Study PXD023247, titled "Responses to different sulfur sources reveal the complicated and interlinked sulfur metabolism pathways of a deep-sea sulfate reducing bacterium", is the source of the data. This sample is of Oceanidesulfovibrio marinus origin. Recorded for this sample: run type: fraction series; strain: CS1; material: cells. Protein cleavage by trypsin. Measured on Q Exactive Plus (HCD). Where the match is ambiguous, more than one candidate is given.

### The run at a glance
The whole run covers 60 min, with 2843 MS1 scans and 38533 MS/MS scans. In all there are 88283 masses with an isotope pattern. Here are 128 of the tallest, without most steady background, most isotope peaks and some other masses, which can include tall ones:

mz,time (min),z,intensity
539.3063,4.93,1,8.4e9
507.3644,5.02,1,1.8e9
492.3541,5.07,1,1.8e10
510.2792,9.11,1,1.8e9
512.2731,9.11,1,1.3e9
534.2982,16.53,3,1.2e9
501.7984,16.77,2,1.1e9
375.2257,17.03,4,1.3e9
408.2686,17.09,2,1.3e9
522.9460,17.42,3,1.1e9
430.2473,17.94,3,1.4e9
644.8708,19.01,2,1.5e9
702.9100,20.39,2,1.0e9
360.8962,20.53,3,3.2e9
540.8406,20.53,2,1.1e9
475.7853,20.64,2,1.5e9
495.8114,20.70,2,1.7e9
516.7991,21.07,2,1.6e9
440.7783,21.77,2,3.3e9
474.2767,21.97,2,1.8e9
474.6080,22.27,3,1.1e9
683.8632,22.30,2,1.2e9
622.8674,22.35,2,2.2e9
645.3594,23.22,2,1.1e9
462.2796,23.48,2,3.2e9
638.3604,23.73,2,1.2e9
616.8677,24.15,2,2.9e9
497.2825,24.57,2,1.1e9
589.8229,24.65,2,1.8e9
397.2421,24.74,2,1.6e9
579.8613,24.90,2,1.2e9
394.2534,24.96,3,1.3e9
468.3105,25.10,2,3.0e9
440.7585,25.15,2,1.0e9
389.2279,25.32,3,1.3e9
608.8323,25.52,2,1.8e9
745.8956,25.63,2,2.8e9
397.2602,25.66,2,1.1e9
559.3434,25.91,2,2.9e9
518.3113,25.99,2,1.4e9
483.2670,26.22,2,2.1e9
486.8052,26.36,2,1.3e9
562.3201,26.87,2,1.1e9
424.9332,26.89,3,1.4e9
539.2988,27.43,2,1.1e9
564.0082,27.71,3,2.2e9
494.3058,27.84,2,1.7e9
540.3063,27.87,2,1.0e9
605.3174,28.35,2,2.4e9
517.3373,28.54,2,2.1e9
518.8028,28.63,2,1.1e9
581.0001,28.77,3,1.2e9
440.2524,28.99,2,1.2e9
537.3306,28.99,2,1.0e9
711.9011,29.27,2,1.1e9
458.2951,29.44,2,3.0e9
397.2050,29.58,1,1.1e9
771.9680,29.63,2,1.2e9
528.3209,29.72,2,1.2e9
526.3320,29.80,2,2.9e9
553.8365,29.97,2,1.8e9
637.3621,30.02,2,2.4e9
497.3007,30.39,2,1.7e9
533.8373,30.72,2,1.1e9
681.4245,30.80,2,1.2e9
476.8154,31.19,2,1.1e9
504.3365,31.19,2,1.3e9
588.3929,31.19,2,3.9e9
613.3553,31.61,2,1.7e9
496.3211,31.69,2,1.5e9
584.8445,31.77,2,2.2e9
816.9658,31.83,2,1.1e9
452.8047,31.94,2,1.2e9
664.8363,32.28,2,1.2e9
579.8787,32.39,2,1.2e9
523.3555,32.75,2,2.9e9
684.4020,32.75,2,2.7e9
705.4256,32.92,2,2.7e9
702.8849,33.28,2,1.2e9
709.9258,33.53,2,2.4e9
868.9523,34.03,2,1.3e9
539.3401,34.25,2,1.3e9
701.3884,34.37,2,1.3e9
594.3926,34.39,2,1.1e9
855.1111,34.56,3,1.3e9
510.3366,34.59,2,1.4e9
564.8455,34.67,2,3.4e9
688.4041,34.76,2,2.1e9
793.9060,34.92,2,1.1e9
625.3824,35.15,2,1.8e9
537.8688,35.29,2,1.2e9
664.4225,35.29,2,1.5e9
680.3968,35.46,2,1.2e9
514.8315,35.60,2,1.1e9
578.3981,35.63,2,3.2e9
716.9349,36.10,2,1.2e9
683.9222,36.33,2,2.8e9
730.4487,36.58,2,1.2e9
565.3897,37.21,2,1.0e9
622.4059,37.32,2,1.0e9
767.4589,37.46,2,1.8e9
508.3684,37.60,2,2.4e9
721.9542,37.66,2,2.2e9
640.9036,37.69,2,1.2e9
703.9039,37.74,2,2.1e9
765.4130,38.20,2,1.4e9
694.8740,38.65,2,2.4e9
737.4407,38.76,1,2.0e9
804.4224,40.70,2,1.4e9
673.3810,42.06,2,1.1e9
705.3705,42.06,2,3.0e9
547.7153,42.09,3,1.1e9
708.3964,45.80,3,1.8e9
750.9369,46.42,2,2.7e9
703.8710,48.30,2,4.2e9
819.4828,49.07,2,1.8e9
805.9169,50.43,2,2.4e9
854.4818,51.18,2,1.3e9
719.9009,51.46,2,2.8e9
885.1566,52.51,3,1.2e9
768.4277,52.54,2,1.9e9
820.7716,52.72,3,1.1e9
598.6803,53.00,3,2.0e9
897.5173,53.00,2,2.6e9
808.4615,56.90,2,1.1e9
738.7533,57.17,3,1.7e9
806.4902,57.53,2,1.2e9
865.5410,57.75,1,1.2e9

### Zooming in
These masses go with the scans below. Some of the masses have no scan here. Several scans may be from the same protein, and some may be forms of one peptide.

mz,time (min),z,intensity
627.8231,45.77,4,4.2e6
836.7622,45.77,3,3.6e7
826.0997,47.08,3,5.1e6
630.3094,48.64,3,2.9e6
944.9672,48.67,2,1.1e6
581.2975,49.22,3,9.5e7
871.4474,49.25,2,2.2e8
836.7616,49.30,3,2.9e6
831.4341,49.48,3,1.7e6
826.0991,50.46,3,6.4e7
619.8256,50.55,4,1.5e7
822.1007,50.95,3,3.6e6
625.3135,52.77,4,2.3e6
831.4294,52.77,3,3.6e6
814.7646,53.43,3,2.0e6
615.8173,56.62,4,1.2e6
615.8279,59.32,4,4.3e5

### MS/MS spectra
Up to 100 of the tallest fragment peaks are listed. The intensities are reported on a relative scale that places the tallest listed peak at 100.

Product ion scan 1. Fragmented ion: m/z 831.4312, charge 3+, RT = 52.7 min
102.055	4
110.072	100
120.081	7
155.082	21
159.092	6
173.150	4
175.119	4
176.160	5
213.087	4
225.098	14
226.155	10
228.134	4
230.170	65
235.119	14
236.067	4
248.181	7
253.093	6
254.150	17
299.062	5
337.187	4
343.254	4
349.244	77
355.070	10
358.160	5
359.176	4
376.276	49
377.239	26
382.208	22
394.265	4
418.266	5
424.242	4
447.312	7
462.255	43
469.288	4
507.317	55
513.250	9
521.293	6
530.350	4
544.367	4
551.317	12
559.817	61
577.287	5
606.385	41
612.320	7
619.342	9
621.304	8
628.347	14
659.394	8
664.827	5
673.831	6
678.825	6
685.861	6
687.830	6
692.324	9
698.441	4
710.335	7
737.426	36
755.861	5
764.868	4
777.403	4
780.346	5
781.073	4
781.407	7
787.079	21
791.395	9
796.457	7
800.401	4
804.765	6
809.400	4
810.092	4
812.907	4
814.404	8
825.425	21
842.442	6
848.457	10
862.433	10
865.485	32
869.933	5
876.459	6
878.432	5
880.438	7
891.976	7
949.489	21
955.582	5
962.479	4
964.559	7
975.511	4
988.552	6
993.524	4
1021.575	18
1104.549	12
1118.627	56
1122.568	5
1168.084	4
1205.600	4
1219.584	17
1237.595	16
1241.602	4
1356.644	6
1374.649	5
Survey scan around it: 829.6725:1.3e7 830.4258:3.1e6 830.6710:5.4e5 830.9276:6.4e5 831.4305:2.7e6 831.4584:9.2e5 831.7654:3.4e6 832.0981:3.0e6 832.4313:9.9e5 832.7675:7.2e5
Top hit: [+229.1629]-FW[+31.9898]DVALEDHPGVQMVMK[+229.1629]
Conf.: 90%
Source protein: sulfate adenylyltransferase (sat, A0A6P1ZKR7)
Fragment assignments: 102.055 immonium E; 110.072 immonium H; 120.081 immonium F; 155.082 internal PG; 159.092 immonium W; 225.098 internal DH-CO; 228.134 internal VQ; 230.170 tag ion; 235.119 internal HP; 253.093 internal DH; 254.150 internal PGV; 349.244 a1; 358.160 internal LED; 359.176 internal VQM; 376.276 y1; 377.239 b1; 382.208 internal PGVQ; 507.317 y2; 513.250 internal PGVQM; 559.817 y8²⁺; 606.385 y3; 612.320 internal PGVQMV; 628.347 y9²⁺; 678.825 b9-H2O²⁺; 685.861 y10²⁺; 687.830 b9²⁺; 692.324 b3-H2O; 710.335 b3; 737.426 y4; 755.861 b11-H2O²⁺; 764.868 b11²⁺; 781.407 a4; 791.395 b4-H2O; 809.400 b4; 814.404 b12²⁺; 825.425 precursor-H2O³⁺; 842.442 y13²⁺; 848.457 y5-NH3; 862.433 b5-H2O; 865.485 y5; 878.432 b13²⁺; 880.438 b5; 891.976 y14²⁺; 949.489 y15²⁺; 964.559 y6; 975.511 b6-H2O; 993.524 b6; 1021.575 y7; 1104.549 b7-H2O; 1118.627 y8; 1122.568 b7; 1219.584 b8-H2O; 1237.595 b8; 1356.644 b9-H2O; 1374.649 b9

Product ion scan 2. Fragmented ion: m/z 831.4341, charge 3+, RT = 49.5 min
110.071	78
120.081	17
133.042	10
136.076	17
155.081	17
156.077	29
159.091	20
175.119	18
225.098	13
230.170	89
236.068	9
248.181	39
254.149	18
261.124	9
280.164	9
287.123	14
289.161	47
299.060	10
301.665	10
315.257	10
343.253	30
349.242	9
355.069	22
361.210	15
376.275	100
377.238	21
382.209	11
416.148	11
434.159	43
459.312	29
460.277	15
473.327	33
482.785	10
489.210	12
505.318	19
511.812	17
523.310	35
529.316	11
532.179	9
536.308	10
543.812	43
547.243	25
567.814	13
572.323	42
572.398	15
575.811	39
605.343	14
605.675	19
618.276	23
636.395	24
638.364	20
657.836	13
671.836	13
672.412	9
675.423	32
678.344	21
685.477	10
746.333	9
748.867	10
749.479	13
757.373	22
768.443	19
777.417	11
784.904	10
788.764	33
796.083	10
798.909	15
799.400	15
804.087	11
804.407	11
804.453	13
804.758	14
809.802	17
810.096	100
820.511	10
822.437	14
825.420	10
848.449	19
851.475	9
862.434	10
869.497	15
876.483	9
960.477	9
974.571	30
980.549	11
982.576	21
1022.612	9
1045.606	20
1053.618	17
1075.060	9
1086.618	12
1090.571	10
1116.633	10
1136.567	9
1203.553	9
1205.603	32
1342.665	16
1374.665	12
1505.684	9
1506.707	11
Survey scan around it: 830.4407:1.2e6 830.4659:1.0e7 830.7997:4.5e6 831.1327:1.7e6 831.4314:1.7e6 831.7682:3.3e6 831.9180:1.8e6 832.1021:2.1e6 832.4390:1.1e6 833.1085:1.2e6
Top hit: [+229.1629]-FWDVALEDHPGVQM[+15.9949]VM[+15.9949]K[+229.1629]
Conf.: 99%
Source protein: sulfate adenylyltransferase (sat, A0A6P1ZKR7)
Fragment assignments: 110.071 immonium H; 120.081 immonium F; 159.091 immonium W; 230.170 tag ion; 254.149 internal PGV; 349.242 a1; 376.275 y1; 377.238 b1; 382.209 internal PGVQ; 459.312 y2-CH4SO; 523.310 y2; 543.812 y8-CH4SO²⁺; 575.811 y8²⁺; 671.836 b9²⁺; 678.344 b3; 748.867 b11²⁺; 757.373 y11-H2O²⁺; 777.417 b4; 810.096 precursor-CH4SO³⁺; 825.420 precursor-H2O³⁺; 848.449 b5; 862.434 b13²⁺; 1086.618 y8-CH4SO; 1090.571 b7; 1205.603 b8; 1342.665 b9

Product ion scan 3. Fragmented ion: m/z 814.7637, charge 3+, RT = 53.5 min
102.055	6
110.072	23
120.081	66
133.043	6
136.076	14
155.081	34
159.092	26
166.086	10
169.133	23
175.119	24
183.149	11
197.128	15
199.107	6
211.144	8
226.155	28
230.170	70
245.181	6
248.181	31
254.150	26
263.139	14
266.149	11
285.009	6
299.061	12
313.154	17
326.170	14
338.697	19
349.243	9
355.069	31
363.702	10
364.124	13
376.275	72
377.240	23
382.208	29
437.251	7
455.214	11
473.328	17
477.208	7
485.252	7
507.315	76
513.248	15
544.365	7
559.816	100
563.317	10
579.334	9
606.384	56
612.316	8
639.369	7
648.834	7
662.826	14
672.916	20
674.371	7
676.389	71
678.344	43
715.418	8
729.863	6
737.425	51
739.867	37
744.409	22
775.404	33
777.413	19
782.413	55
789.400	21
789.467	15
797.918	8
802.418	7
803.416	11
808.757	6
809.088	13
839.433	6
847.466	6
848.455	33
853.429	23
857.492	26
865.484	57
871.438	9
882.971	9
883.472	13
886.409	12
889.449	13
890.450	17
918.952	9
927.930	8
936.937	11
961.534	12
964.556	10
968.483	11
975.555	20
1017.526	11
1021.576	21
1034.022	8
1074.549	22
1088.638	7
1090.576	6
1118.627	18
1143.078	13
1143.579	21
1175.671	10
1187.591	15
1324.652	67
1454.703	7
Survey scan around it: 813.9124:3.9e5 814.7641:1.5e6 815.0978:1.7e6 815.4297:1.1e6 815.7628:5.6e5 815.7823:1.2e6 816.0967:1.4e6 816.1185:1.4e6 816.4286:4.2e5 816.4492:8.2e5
Relative to scan 1, the neutral mass is about 50.00 Da lighter. The peaks in common include scan 1's y2, y3, y4, y5, y6, y7, y8 and y8²⁺. Shifted by that mass, divided by the ion's charge: scan 1's b8 to 1187.591, b9 to 1324.652, b9²⁺ to 662.826, b11²⁺ to 739.867, b12²⁺ to 789.400.
Top hit: [+229.1629]-FWDVALED[-18.0106]HPGVQMVMK[+229.1629]
Conf.: 85%
Source protein: sulfate adenylyltransferase (sat, A0A6P1ZKR7)
Fragment assignments: 102.055 immonium E; 110.072 immonium H; 120.081 immonium F; 155.081 internal PG; 159.092 immonium W; 230.170 tag ion; 254.150 internal PGV; 349.243 a1; 364.124 internal ED[-18.0106]H; 376.275 y1; 377.240 b1; 382.208 internal PGVQ; 477.208 internal LED[-18.0106]H; 507.315 y2; 513.248 internal PGVQM; 559.816 y8²⁺; 563.317 b2; 606.384 y3; 612.316 internal PGVQMV; 662.826 b9²⁺; 678.344 b3; 737.425 y4; 739.867 b11²⁺; 777.413 b4; 789.400 b12²⁺; 797.918 y12²⁺; 808.757 precursor-H2O³⁺; 809.088 precursor-NH3³⁺; 848.455 b5; 853.429 b13²⁺; 865.484 y5; 882.971 y14²⁺; 883.472 y14²⁺ iso1; 918.952 b14²⁺; 961.534 b6; 964.556 y6; 968.483 b15²⁺; 1021.576 y7; 1090.576 b7; 1118.627 y8; 1187.591 b8; 1324.652 b9

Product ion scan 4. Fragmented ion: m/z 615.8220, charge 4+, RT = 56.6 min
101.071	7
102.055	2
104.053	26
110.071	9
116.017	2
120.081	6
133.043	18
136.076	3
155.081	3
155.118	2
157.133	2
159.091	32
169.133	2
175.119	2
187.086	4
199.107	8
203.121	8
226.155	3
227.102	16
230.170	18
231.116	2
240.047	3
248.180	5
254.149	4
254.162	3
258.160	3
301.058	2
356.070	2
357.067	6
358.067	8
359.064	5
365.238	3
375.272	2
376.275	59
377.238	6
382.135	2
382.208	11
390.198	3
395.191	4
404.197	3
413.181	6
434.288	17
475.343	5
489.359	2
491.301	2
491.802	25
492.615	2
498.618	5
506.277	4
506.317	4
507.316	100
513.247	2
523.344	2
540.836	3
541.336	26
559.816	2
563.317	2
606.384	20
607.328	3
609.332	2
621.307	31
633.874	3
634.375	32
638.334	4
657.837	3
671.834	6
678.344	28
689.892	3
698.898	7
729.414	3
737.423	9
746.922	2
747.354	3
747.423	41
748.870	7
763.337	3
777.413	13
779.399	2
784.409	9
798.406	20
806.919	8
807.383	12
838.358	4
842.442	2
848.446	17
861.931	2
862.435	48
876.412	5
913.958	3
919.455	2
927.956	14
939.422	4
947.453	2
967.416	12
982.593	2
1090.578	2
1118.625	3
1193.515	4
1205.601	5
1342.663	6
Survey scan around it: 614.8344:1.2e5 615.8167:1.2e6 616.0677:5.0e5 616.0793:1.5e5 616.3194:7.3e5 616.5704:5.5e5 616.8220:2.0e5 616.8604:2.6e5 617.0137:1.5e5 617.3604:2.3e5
Relative to scan 3, the neutral mass is about 17.99 Da heavier. Recurring here: scan 3's b5, b7, y1, y2, y3, y4, y8 and y8²⁺. Moved by the same mass, divided by the ion's charge: scan 3's b8 to 1205.601, b9 to 1342.663, b9²⁺ to 671.834, b11²⁺ to 748.870, b12²⁺ to 798.406.
Top hit: [+229.1629]-FWDVALEDHPGVQMVMK[+229.1629]
Conf.: 90%
Source protein: sulfate adenylyltransferase (sat, A0A6P1ZKR7)
Fragment assignments: 101.071 immonium Q; 102.055 immonium E; 104.053 immonium M; 110.071 immonium H; 120.081 immonium F; 155.081 internal PG; 159.091 immonium W; 203.121 internal MV-CO; 230.170 tag ion; 231.116 internal MV; 254.149 internal PGV; 254.162 y2²⁺; 376.275 y1; 377.238 b1; 382.135 internal EDH; 382.208 internal PGVQ; 507.316 y2; 513.247 internal PGVQM; 559.816 y8²⁺; 563.317 b2; 606.384 y3; 671.834 b9²⁺; 678.344 b3; 737.423 y4; 748.870 b11²⁺; 777.413 b4; 798.406 b12²⁺; 806.919 y12²⁺; 842.442 y13²⁺; 848.446 b5; 862.435 b13²⁺; 927.956 b14²⁺; 1090.578 b7; 1118.625 y8; 1205.601 b8; 1342.663 b9

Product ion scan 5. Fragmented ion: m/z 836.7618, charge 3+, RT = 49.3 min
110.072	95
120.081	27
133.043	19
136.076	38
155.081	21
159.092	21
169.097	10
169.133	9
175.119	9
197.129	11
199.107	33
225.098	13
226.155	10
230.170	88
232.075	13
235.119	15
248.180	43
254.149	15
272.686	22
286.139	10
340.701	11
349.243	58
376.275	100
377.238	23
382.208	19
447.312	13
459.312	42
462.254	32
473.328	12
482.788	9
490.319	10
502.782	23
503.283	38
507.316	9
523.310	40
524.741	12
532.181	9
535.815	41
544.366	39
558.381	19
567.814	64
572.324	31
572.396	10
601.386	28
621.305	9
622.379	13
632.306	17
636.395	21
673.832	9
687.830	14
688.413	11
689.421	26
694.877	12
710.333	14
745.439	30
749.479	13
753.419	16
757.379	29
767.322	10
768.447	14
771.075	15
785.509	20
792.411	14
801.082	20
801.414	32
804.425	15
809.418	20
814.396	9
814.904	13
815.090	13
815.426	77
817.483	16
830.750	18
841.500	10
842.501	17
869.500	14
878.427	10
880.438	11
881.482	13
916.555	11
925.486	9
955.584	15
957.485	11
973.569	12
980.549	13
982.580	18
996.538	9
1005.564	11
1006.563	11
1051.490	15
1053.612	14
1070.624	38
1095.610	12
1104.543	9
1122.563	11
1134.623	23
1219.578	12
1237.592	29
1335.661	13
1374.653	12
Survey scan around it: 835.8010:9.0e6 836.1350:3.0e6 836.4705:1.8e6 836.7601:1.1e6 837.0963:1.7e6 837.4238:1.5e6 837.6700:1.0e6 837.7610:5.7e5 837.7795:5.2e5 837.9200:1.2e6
Compared with scan 2, the neutral mass is about 15.98 Da heavier. The peaks in common include that scan's b1, y1 and y2.
Top hit: [+229.1629]-FW[+31.9898]DVALEDHPGVQMVM[+15.9949]K[+229.1629]
Conf.: 90%
Source protein: sulfate adenylyltransferase (sat, A0A6P1ZKR7)
Fragment assignments: 110.072 immonium H; 120.081 immonium F; 159.092 immonium W; 230.170 tag ion; 254.149 internal PGV; 286.139 internal DVA; 349.243 a1; 376.275 y1; 377.238 b1; 382.208 internal PGVQ; 459.312 y2-CH4SO; 523.310 y2; 535.815 y8-CH4SO²⁺; 558.381 y3-CH4SO; 567.814 y8²⁺; 622.379 y3; 687.830 b9²⁺; 689.421 y4-CH4SO; 710.333 b3; 753.419 y4; 814.396 b12²⁺; 814.904 b12²⁺ iso1; 815.426 precursor-CH4SO³⁺; 817.483 y5-CH4SO; 830.750 precursor-H2O³⁺; 878.427 b13²⁺; 880.438 b5; 881.482 y5; 925.486 y15-CH4SO²⁺; 957.485 y15²⁺; 973.569 y7-CH4SO; 980.549 y6; 1070.624 y8-CH4SO; 1122.563 b7; 1134.623 y8; 1219.578 b8-H2O; 1237.592 b8; 1374.653 b9

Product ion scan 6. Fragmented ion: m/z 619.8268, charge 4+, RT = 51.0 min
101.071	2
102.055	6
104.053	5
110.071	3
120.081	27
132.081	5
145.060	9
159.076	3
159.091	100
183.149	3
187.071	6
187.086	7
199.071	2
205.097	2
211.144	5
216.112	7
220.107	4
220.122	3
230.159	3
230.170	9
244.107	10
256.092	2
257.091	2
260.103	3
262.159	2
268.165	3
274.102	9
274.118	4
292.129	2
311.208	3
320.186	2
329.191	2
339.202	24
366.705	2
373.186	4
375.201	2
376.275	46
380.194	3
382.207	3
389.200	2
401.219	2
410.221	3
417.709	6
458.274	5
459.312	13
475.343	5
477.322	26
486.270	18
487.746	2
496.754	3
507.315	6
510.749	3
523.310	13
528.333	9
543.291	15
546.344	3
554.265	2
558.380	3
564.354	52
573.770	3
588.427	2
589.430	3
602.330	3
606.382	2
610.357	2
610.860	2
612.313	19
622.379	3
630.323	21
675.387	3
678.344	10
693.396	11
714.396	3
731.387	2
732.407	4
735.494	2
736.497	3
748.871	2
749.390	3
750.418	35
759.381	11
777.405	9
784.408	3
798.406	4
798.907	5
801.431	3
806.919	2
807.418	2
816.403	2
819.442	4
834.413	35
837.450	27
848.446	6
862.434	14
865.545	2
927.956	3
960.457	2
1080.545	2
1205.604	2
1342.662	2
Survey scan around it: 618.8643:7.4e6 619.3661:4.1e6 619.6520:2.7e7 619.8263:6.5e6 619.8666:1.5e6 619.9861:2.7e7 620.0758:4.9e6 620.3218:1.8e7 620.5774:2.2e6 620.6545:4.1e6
Against scan 2, this peptide measures about 16.00 Da lighter. The peaks in common include that scan's b3, b5, b8, b9, b11²⁺, b13²⁺, y1 and y2.
Top hit: [+229.1629]-FWDVALEDHPGVQMVM[+15.9949]K[+229.1629]
Conf.: 90%
Runners-up: [+229.1629]-FWDVALEDHPGVQM[+15.9949]VMK[+229.1629] (10%)
Source protein: sulfate adenylyltransferase (sat, A0A6P1ZKR7)
Fragment assignments (top candidate): 101.071 immonium Q; 102.055 immonium E; 104.053 immonium M; 110.071 immonium H; 120.081 immonium F; 159.091 immonium W; 230.159 y2-CH4SO²⁺; 230.170 tag ion; 262.159 y2²⁺; 376.275 y1; 382.207 internal PGVQ; 459.312 y2-CH4SO; 523.310 y2; 558.380 y3-CH4SO; 612.313 internal PGVQMV; 622.379 y3; 678.344 b3; 748.871 b11²⁺; 798.406 b12²⁺; 798.907 b12²⁺ iso1; 848.446 b5; 862.434 b13²⁺; 927.956 b14²⁺; 1205.604 b8; 1342.662 b9

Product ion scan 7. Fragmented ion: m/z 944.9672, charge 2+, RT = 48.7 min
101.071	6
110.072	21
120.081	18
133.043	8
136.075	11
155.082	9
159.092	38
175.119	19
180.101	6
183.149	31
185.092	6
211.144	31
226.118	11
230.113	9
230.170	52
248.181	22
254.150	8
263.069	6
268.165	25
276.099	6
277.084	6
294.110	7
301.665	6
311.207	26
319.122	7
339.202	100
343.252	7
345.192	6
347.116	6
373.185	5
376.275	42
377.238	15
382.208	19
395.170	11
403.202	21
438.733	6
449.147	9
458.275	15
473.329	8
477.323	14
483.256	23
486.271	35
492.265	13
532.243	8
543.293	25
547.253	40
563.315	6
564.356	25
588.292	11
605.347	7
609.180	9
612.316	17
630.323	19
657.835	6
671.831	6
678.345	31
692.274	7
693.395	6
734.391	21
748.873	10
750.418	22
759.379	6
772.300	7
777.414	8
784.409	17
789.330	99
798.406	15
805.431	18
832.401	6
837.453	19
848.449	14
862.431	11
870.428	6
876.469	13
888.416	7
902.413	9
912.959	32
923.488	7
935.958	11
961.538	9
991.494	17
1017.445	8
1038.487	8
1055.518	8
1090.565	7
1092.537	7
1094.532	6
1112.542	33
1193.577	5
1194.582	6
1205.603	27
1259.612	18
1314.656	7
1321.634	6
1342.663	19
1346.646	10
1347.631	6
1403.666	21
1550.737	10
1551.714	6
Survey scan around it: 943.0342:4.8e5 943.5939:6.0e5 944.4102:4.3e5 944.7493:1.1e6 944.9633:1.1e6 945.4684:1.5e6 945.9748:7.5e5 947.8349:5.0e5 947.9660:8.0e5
Relative to scan 6, the neutral mass is about 587.36 Da lighter. Shared peaks include that scan's b3, b5, b8, b9, b11²⁺, b12²⁺ and b13²⁺.
Top hit: [+229.1629]-FWDVALEDHPGVQM[+15.9949]
Conf.: 90%
Source protein: sulfate adenylyltransferase (sat, A0A6P1ZKR7)
Fragment assignments: 101.071 immonium Q; 110.072 immonium H; 120.081 immonium F; 159.092 immonium W; 230.113 y2-CH4SO; 230.170 tag ion; 254.150 internal PGV; 276.099 y2-H2O; 277.084 y2-NH3; 294.110 y2; 377.238 b1; 382.208 internal PGVQ; 483.256 y5-CH4SO; 547.253 y5; 563.315 b2; 671.831 b9²⁺; 678.345 b3; 748.873 b11²⁺; 777.414 b4; 798.406 b12²⁺; 848.449 b5; 862.431 b13²⁺; 912.959 precursor-CH4SO²⁺; 935.958 precursor-H2O²⁺; 961.538 b6; 1090.565 b7; 1193.577 y11-H2O; 1194.582 y11-H2O iso1; 1205.603 b8; 1342.663 b9

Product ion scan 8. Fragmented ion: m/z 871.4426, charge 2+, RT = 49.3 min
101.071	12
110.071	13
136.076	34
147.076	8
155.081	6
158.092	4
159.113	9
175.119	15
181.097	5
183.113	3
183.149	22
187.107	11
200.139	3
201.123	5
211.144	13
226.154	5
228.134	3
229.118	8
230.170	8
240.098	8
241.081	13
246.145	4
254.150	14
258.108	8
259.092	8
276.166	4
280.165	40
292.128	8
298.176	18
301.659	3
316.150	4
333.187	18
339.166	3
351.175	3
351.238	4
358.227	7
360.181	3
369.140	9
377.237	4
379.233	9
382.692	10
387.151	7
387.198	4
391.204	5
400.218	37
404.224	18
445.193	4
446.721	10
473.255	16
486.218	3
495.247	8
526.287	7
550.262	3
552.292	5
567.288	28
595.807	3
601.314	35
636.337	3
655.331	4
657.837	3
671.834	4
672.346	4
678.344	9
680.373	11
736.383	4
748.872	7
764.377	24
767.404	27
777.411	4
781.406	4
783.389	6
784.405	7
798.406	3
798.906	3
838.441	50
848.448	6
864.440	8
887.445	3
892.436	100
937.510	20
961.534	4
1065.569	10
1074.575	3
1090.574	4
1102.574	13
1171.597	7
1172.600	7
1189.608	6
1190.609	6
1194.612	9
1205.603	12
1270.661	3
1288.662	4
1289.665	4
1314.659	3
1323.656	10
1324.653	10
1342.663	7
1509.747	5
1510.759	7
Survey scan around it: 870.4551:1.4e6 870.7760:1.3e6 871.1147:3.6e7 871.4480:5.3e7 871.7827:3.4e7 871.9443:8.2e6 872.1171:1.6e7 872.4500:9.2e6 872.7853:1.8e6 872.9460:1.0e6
Compared with scan 4, the neutral mass is about 718.39 Da lighter. Recurring here: scan 4's b4, b5, b7, b8, b9, b9²⁺, b11²⁺ and b12²⁺.
Top hit: [+229.1629]-FWDVALEDHPGVQ
Conf.: 90%
Source protein: sulfate adenylyltransferase (sat, A0A6P1ZKR7)
Fragment assignments: 101.071 immonium Q; 110.071 immonium H; 147.076 y1; 228.134 y2-H2O; 229.118 y2-NH3; 230.170 tag ion; 246.145 y2; 377.237 b1; 400.218 y4; 671.834 b9²⁺; 678.344 b3; 748.872 b11²⁺; 777.411 b4; 798.406 b12²⁺; 798.906 b12²⁺ iso1; 848.448 b5; 961.534 b6; 1090.574 b7; 1205.603 b8; 1314.659 a9; 1324.653 b9-H2O; 1342.663 b9

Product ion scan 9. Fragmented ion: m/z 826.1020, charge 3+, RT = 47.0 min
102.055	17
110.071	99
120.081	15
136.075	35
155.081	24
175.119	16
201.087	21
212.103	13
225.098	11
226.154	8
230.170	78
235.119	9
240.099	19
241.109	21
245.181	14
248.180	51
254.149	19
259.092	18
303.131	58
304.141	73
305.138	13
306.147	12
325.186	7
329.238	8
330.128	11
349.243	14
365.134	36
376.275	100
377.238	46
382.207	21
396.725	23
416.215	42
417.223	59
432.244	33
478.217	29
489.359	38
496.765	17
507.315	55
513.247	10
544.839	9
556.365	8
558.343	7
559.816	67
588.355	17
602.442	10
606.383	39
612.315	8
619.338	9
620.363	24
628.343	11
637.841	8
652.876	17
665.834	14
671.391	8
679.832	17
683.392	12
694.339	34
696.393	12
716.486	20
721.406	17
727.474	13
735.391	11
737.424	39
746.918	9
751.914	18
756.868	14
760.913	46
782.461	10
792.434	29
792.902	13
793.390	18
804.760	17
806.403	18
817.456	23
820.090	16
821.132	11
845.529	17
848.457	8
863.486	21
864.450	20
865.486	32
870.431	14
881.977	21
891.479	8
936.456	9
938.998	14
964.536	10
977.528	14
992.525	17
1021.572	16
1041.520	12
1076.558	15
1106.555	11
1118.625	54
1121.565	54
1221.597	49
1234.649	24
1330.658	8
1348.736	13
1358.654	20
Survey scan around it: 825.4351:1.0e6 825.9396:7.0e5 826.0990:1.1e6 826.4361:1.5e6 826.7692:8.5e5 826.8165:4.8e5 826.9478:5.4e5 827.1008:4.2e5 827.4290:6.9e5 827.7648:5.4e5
Against scan 2, this peptide measures about 16.00 Da lighter. Recurring here: that scan's b1 and y1. Shifted by that mass: scan 2's y2 to 507.315.
Top hit: [+229.1629]-FW[+15.9949]DVALEDHPGVQMVMK[+229.1629]
Conf.: 75%
Source protein: sulfate adenylyltransferase (sat, A0A6P1ZKR7), if the peptide is right
Fragment assignments: 102.055 immonium E; 110.071 immonium H; 120.081 immonium F; 230.170 tag ion; 254.149 internal PGV; 349.243 a1; 376.275 y1; 377.238 b1; 382.207 internal PGVQ; 507.315 y2; 513.247 internal PGVQM; 559.816 y8²⁺; 606.383 y3; 612.315 internal PGVQMV; 628.343 y9²⁺; 679.832 b9²⁺; 694.339 b3; 737.424 y4; 756.868 b11²⁺; 806.403 b12²⁺; 820.090 precursor-H2O³⁺; 848.457 y5-NH3; 864.450 b5; 865.486 y5; 870.431 b13²⁺; 977.528 b6; 1021.572 y7; 1041.520 y16-H2O²⁺; 1118.625 y8; 1221.597 b8; 1330.658 a9; 1358.654 b9

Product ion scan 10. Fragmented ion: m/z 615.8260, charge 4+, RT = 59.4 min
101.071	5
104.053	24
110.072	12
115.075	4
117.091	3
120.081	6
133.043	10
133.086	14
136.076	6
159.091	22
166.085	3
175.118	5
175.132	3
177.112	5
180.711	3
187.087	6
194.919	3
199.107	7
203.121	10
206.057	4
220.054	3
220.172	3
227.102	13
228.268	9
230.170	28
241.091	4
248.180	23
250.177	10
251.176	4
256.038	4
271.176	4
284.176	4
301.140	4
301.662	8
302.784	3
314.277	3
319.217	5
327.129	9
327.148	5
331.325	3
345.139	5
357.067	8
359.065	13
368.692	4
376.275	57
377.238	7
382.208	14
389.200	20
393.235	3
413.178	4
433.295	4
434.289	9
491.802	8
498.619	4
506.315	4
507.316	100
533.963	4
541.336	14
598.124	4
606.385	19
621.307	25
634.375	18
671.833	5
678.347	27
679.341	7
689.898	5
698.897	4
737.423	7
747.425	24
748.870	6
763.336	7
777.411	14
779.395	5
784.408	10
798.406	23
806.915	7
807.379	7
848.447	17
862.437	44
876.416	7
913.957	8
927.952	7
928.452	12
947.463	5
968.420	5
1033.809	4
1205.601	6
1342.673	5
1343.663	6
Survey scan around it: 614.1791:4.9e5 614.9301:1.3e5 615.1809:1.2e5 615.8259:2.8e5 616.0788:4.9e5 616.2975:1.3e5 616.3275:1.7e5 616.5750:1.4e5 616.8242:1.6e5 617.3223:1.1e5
The same precursor as scan 4, but 3 min later. The peaks in common include that scan's b12²⁺, b13²⁺, b14²⁺, y1, y2, y3, y4 and y12²⁺.
Top hit: [+229.1629]-FWDVALEDHPGVQMVMK[+229.1629]
Conf.: 99%
Source protein: sulfate adenylyltransferase (sat, A0A6P1ZKR7)
Fragment assignments: 101.071 immonium Q; 104.053 immonium M; 110.072 immonium H; 120.081 immonium F; 159.091 immonium W; 230.170 tag ion; 376.275 y1; 377.238 b1; 382.208 internal PGVQ; 507.316 y2; 606.385 y3; 671.833 b9²⁺; 678.347 b3; 737.423 y4; 748.870 b11²⁺; 777.411 b4; 798.406 b12²⁺; 806.915 y12²⁺; 848.447 b5; 862.437 b13²⁺; 927.952 b14²⁺; 928.452 b14²⁺ iso1; 1205.601 b8; 1342.673 b9

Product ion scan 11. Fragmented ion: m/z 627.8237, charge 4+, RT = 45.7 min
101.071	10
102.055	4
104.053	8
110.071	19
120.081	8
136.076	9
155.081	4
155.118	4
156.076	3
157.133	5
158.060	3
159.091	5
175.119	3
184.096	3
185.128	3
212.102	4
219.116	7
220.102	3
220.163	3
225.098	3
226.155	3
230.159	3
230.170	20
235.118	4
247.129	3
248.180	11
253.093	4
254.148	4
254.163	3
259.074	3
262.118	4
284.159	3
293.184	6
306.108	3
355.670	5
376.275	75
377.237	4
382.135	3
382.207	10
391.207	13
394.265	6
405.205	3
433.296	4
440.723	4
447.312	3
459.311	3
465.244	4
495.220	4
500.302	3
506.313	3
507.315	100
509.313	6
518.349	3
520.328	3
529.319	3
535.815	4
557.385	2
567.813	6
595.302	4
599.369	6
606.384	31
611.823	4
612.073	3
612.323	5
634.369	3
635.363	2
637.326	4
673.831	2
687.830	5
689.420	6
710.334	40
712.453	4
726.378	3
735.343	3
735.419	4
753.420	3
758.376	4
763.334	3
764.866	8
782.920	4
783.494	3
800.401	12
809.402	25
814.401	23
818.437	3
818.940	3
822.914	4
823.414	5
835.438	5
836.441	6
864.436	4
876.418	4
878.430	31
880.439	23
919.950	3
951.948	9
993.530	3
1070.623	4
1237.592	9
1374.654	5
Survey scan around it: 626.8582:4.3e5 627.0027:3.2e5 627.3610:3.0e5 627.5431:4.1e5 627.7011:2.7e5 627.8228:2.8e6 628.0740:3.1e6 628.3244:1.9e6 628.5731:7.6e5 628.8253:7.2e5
The same neutral mass as scan 5, in a different charge state, but 4 min earlier. A modification may sit on another residue here, which would move the fragments between the two sites. Shared peaks include that scan's b8, b9, b9²⁺, b12²⁺, b13²⁺, y1, y4 and y8²⁺.
Top hit: [+229.1629]-FW[+31.9898]DVALEDHPGVQM[+15.9949]VMK[+229.1629]
Conf.: 90%
Source protein: sulfate adenylyltransferase (sat, A0A6P1ZKR7)
Fragment assignments: 101.071 immonium Q; 102.055 immonium E; 104.053 immonium M; 110.071 immonium H; 120.081 immonium F; 155.081 internal PG; 157.133 internal AL-CO; 159.091 immonium W; 185.128 internal AL; 225.098 internal DH-CO; 230.170 tag ion; 235.118 internal HP; 253.093 internal DH; 254.148 internal PGV; 254.163 y2²⁺; 376.275 y1; 377.237 b1; 382.135 internal EDH; 382.207 internal PGVQ; 391.207 internal HPGV; 495.220 internal LEDH; 507.315 y2; 535.815 y8-CH4SO²⁺; 567.813 y8²⁺; 595.302 b2; 606.384 y3; 611.823 precursor-CH4SO⁴⁺; 612.073 precursor-CH4SO⁴⁺ iso1; 612.323 precursor-CH4SO⁴⁺ iso2; 687.830 b9²⁺; 689.420 y4-CH4SO; 710.334 b3; 726.378 y11-CH4SO²⁺; 753.420 y4; 758.376 y11²⁺; 764.866 b11²⁺; 809.402 b4; 814.401 b12²⁺; 878.430 b13²⁺; 880.439 b5; 951.948 b14²⁺; 993.530 b6; 1070.623 y8-CH4SO; 1237.592 b8; 1374.654 b9

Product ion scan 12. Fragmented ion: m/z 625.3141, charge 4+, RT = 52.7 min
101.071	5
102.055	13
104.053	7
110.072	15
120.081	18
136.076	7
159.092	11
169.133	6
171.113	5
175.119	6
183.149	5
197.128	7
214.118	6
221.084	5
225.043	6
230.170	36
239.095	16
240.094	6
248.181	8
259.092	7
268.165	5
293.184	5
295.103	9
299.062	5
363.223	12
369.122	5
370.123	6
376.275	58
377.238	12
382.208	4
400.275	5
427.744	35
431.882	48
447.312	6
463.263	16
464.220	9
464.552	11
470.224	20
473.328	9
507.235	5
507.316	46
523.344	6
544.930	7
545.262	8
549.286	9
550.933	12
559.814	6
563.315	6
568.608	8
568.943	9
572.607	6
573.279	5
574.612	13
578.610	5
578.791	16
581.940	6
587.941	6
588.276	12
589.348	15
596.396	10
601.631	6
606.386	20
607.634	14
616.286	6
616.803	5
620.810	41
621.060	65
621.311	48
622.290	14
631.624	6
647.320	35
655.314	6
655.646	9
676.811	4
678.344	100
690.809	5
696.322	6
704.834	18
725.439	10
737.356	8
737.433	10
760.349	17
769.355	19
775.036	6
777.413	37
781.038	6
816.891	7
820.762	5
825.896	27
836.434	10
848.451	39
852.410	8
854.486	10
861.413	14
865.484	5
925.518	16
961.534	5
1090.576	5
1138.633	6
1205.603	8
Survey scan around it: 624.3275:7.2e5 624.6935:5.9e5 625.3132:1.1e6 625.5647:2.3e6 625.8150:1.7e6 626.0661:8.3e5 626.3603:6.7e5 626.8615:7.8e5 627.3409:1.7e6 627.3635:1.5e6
Top hit: unknown

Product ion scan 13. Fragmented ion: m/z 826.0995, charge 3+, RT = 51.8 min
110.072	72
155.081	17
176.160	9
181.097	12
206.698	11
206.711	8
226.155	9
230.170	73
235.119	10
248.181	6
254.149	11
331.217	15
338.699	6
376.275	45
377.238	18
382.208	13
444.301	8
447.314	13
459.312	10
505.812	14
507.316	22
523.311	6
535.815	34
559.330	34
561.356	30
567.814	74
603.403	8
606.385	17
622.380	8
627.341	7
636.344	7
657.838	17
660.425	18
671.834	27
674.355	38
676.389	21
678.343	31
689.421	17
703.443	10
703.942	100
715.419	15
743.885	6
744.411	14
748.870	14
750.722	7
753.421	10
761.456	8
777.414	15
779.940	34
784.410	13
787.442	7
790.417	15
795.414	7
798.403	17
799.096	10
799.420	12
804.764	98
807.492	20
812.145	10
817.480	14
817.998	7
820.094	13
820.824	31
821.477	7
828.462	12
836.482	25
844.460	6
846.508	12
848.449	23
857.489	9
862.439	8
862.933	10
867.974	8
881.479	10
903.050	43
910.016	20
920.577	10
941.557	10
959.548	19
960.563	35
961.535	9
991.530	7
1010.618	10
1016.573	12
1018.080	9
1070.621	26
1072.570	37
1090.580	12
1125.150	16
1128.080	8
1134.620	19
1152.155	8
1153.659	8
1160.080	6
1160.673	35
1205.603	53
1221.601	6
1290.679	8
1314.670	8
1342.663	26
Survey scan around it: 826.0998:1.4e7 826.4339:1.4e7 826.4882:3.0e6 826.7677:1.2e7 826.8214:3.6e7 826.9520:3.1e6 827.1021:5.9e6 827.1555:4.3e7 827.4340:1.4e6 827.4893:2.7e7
Same neutral mass as scan 6, at another charge. A modification may sit on another residue here, which would move the fragments between the two sites. Shared peaks include scan 6's b3, b5, b8, b9, b11²⁺, b12²⁺, b13²⁺ and y1.
Top hit: [+229.1629]-FWDVALEDHPGVQM[+15.9949]VMK[+229.1629]
Conf.: 85%
Runners-up: [+229.1629]-FWDVALEDHPGVQMVM[+15.9949]K[+229.1629] (15%)
Source protein: sulfate adenylyltransferase (sat, A0A6P1ZKR7)
Fragment assignments (top candidate): 110.072 immonium H; 230.170 tag ion; 254.149 internal PGV; 376.275 y1; 377.238 b1; 382.208 internal PGVQ; 507.316 y2; 535.815 y8-CH4SO²⁺; 567.814 y8²⁺; 606.385 y3; 636.344 y9²⁺; 671.834 b9²⁺; 678.343 b3; 689.421 y4-CH4SO; 748.870 b11²⁺; 753.421 y4; 777.414 b4; 798.403 b12²⁺; 804.764 precursor-CH4SO³⁺; 817.480 y5-CH4SO; 820.094 precursor-H2O³⁺; 848.449 b5; 862.439 b13²⁺; 881.479 y5; 961.535 b6; 1070.621 y8-CH4SO; 1072.570 b7-H2O; 1090.580 b7; 1134.620 y8; 1205.603 b8; 1314.670 a9; 1342.663 b9
Probable second peptide in the scan: [+229.1629]-TLDDLGLDK[+229.1629]ELFVNAK[+229.1629], 3+, precursor 826.82. Ions: 444.301 b2; 447.314 y2; 559.330 b3; 561.356 y3; 660.425 y4; 674.355 b4; 787.442 b5; 807.492 y5; 844.460 b6; 920.577 y6

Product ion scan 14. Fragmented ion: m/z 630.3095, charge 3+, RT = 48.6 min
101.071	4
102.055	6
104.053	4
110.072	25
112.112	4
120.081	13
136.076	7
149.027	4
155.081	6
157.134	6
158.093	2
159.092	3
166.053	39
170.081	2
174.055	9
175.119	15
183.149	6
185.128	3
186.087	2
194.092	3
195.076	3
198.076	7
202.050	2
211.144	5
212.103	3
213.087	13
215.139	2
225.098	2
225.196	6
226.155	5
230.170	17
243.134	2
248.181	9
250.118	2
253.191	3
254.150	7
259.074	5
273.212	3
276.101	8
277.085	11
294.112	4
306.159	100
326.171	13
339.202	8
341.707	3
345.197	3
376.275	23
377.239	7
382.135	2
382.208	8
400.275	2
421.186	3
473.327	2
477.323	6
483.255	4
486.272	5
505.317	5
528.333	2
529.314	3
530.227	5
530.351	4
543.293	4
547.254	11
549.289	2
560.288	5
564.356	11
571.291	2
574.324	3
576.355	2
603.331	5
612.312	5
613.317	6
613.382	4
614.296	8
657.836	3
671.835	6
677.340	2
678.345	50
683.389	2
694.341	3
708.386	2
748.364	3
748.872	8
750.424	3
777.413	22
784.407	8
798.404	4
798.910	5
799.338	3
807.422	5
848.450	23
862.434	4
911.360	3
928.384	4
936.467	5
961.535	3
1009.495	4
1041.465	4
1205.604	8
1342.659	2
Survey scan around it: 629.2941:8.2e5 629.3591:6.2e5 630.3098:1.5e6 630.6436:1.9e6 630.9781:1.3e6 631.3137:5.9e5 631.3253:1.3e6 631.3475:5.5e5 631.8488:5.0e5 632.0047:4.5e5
The same neutral mass as scan 7, at another charge and at about the same time. Recurring here: scan 7's b8, b9, b9²⁺, b11²⁺, b12²⁺, b13²⁺, y2 and y5.
Top hit: [+229.1629]-FWDVALEDHPGVQM[+15.9949]
Conf.: 99%
Source protein: sulfate adenylyltransferase (sat, A0A6P1ZKR7)
Fragment assignments: 101.071 immonium Q; 102.055 immonium E; 104.053 immonium M; 110.072 immonium H; 120.081 immonium F; 159.092 immonium W; 166.053 y1; 230.170 tag ion; 254.150 internal PGV; 276.101 y2-H2O; 277.085 y2-NH3; 294.112 y2; 377.239 b1; 382.135 internal EDH; 382.208 internal PGVQ; 483.255 y5-CH4SO; 530.227 y5-NH3; 547.254 y5; 671.835 b9²⁺; 678.345 b3; 748.872 b11²⁺; 777.413 b4; 798.404 b12²⁺; 798.910 b12²⁺ iso1; 799.338 y7; 848.450 b5; 862.434 b13²⁺; 911.360 y8-NH3; 928.384 y8; 961.535 b6; 1041.465 y9; 1205.604 b8; 1342.659 b9

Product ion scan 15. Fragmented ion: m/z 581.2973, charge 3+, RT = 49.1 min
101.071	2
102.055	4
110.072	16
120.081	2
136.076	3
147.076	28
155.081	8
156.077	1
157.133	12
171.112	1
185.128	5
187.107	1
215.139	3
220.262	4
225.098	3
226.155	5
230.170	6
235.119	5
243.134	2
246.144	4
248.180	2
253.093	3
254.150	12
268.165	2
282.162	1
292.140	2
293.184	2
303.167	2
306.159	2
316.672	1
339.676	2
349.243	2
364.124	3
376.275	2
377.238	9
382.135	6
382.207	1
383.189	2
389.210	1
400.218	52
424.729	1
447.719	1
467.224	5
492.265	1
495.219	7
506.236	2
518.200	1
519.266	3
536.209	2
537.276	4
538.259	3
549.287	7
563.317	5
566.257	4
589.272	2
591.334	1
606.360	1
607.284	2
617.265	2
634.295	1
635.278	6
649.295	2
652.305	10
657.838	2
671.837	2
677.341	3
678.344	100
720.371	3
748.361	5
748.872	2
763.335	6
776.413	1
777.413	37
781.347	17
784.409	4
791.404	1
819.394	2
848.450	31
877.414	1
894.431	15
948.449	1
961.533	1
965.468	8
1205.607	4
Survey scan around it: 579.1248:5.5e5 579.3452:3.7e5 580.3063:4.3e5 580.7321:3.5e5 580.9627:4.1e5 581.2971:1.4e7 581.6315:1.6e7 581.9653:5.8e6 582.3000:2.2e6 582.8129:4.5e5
Same neutral mass as scan 8, in a different charge state and at about the same time. Shared peaks include that scan's b5, b6, b8, b9²⁺, b11²⁺, y1, y2 and y4.
Top hit: [+229.1629]-FWDVALEDHPGVQ
Conf.: 99%
Source protein: sulfate adenylyltransferase (sat, A0A6P1ZKR7)
Fragment assignments: 101.071 immonium Q; 102.055 immonium E; 110.072 immonium H; 120.081 immonium F; 147.076 y1; 155.081 internal PG; 157.133 internal AL-CO; 171.112 internal VA; 185.128 internal AL; 215.139 internal LE-CO; 225.098 internal DH-CO; 230.170 tag ion; 235.119 internal HP; 243.134 internal LE; 246.144 y2; 253.093 internal DH; 254.150 internal PGV; 292.140 internal HPG; 303.167 y3; 349.243 a1; 364.124 internal EDH-H2O; 377.238 b1; 382.135 internal EDH; 382.207 y4-H2O; 383.189 y4-NH3; 400.218 y4; 447.719 y8²⁺; 495.219 internal LEDH; 537.276 y5; 563.317 b2; 634.295 y6-H2O; 635.278 y6-NH3; 652.305 y6; 671.837 b9²⁺; 678.344 b3; 748.872 b11²⁺; 763.335 y7-H2O; 777.413 b4; 781.347 y7; 848.450 b5; 894.431 y8; 948.449 y9-NH3; 961.533 b6; 965.468 y9; 1205.607 b8

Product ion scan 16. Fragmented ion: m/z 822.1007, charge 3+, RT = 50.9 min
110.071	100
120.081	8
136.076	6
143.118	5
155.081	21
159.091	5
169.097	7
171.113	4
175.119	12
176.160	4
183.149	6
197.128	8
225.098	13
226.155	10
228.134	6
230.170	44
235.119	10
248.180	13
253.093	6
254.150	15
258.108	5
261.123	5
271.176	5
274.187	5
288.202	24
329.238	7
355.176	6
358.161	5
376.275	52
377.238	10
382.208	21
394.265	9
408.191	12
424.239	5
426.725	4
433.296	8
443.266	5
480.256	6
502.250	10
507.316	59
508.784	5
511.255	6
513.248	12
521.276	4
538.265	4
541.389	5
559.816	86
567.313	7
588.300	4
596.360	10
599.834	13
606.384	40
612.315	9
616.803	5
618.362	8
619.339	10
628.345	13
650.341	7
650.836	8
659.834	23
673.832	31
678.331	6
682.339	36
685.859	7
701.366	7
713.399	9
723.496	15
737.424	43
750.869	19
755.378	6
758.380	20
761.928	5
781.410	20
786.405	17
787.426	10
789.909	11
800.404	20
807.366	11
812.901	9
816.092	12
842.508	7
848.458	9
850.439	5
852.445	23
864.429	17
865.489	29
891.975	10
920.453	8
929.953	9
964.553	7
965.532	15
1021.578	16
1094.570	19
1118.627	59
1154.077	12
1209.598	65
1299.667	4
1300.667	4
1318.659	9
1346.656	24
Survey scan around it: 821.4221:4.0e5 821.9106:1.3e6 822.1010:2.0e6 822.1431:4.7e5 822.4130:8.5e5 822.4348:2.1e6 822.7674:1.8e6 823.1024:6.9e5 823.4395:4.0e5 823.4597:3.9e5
Against scan 10, the neutral mass is about 4.01 Da heavier. The peaks in common include that scan's b1, y1, y2, y3 and y4. Moved by the same mass: scan 10's b3 to 682.339, b4 to 781.410, b5 to 852.445, b8 to 1209.598, b9 to 1346.656.
Top hit: [+229.1629]-FW[+3.9949]DVALEDHPGVQMVMK[+229.1629]
Conf.: 90%
Source protein: sulfate adenylyltransferase (sat, A0A6P1ZKR7)
Fragment assignments: 110.071 immonium H; 120.081 immonium F; 143.118 internal VA-CO; 155.081 internal PG; 159.091 immonium W; 171.113 internal VA; 225.098 internal DH-CO; 228.134 internal VQ; 230.170 tag ion; 235.119 internal HP; 253.093 internal DH; 254.150 internal PGV; 358.161 internal LED; 376.275 y1; 377.238 b1; 382.208 internal PGVQ; 507.316 y2; 513.248 internal PGVQM; 559.816 y8²⁺; 567.313 b2; 606.384 y3; 612.315 internal PGVQMV; 628.345 y9²⁺; 673.832 b9²⁺; 682.339 b3; 685.859 y10²⁺; 737.424 y4; 750.869 b11²⁺; 781.410 b4; 800.404 b12²⁺; 816.092 precursor-H2O³⁺; 848.458 y5-NH3; 852.445 b5; 864.429 b13²⁺; 865.489 y5; 891.975 y14²⁺; 929.953 b14²⁺; 964.553 y6; 965.532 b6; 1021.578 y7; 1094.570 b7; 1118.627 y8; 1209.598 b8; 1318.659 a9; 1346.656 b9

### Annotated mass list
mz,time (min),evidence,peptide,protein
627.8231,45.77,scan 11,[+229.1629]-FW[+31.9898]DVALEDHPGVQM[+15.9949]VMK[+229.1629],sat
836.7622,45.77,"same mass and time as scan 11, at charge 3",[+229.1629]-FW[+31.9898]DVALEDHPGVQM[+15.9949]VMK[+229.1629],sat
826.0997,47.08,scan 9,[+229.1629]-FW[+15.9949]DVALEDHPGVQMVMK[+229.1629] (uncertain),"sat, if the peptide is right"
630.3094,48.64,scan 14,[+229.1629]-FWDVALEDHPGVQM[+15.9949],sat
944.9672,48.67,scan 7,[+229.1629]-FWDVALEDHPGVQM[+15.9949],sat
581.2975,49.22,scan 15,[+229.1629]-FWDVALEDHPGVQ,sat
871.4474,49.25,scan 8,[+229.1629]-FWDVALEDHPGVQ,sat
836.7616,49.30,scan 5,[+229.1629]-FW[+31.9898]DVALEDHPGVQMVM[+15.9949]K[+229.1629],sat
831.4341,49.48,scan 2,[+229.1629]-FWDVALEDHPGVQM[+15.9949]VM[+15.9949]K[+229.1629],sat
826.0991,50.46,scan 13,[+229.1629]-FWDVALEDHPGVQM[+15.9949]VMK[+229.1629] (site uncertain),sat
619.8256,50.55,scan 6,[+229.1629]-FWDVALEDHPGVQMVM[+15.9949]K[+229.1629] (site uncertain),sat
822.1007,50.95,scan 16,[+229.1629]-FW[+3.9949]DVALEDHPGVQMVMK[+229.1629],sat
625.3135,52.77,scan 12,not assigned,-
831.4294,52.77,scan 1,[+229.1629]-FW[+31.9898]DVALEDHPGVQMVMK[+229.1629],sat
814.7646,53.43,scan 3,[+229.1629]-FWDVALED[-18.0106]HPGVQMVMK[+229.1629],sat
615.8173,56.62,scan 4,[+229.1629]-FWDVALEDHPGVQMVMK[+229.1629],sat
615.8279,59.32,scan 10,[+229.1629]-FWDVALEDHPGVQMVMK[+229.1629],sat

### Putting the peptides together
- Scans 1, 2, 3, 4, 5, 6, 7, 8, 10, 11, 13, 14, 15 and 16: 3 peptides of sulfate adenylyltransferase (sat, A0A6P1ZKR7). These scans cover residues 144-160 of its 428 residues. Scan 9 may belong here too.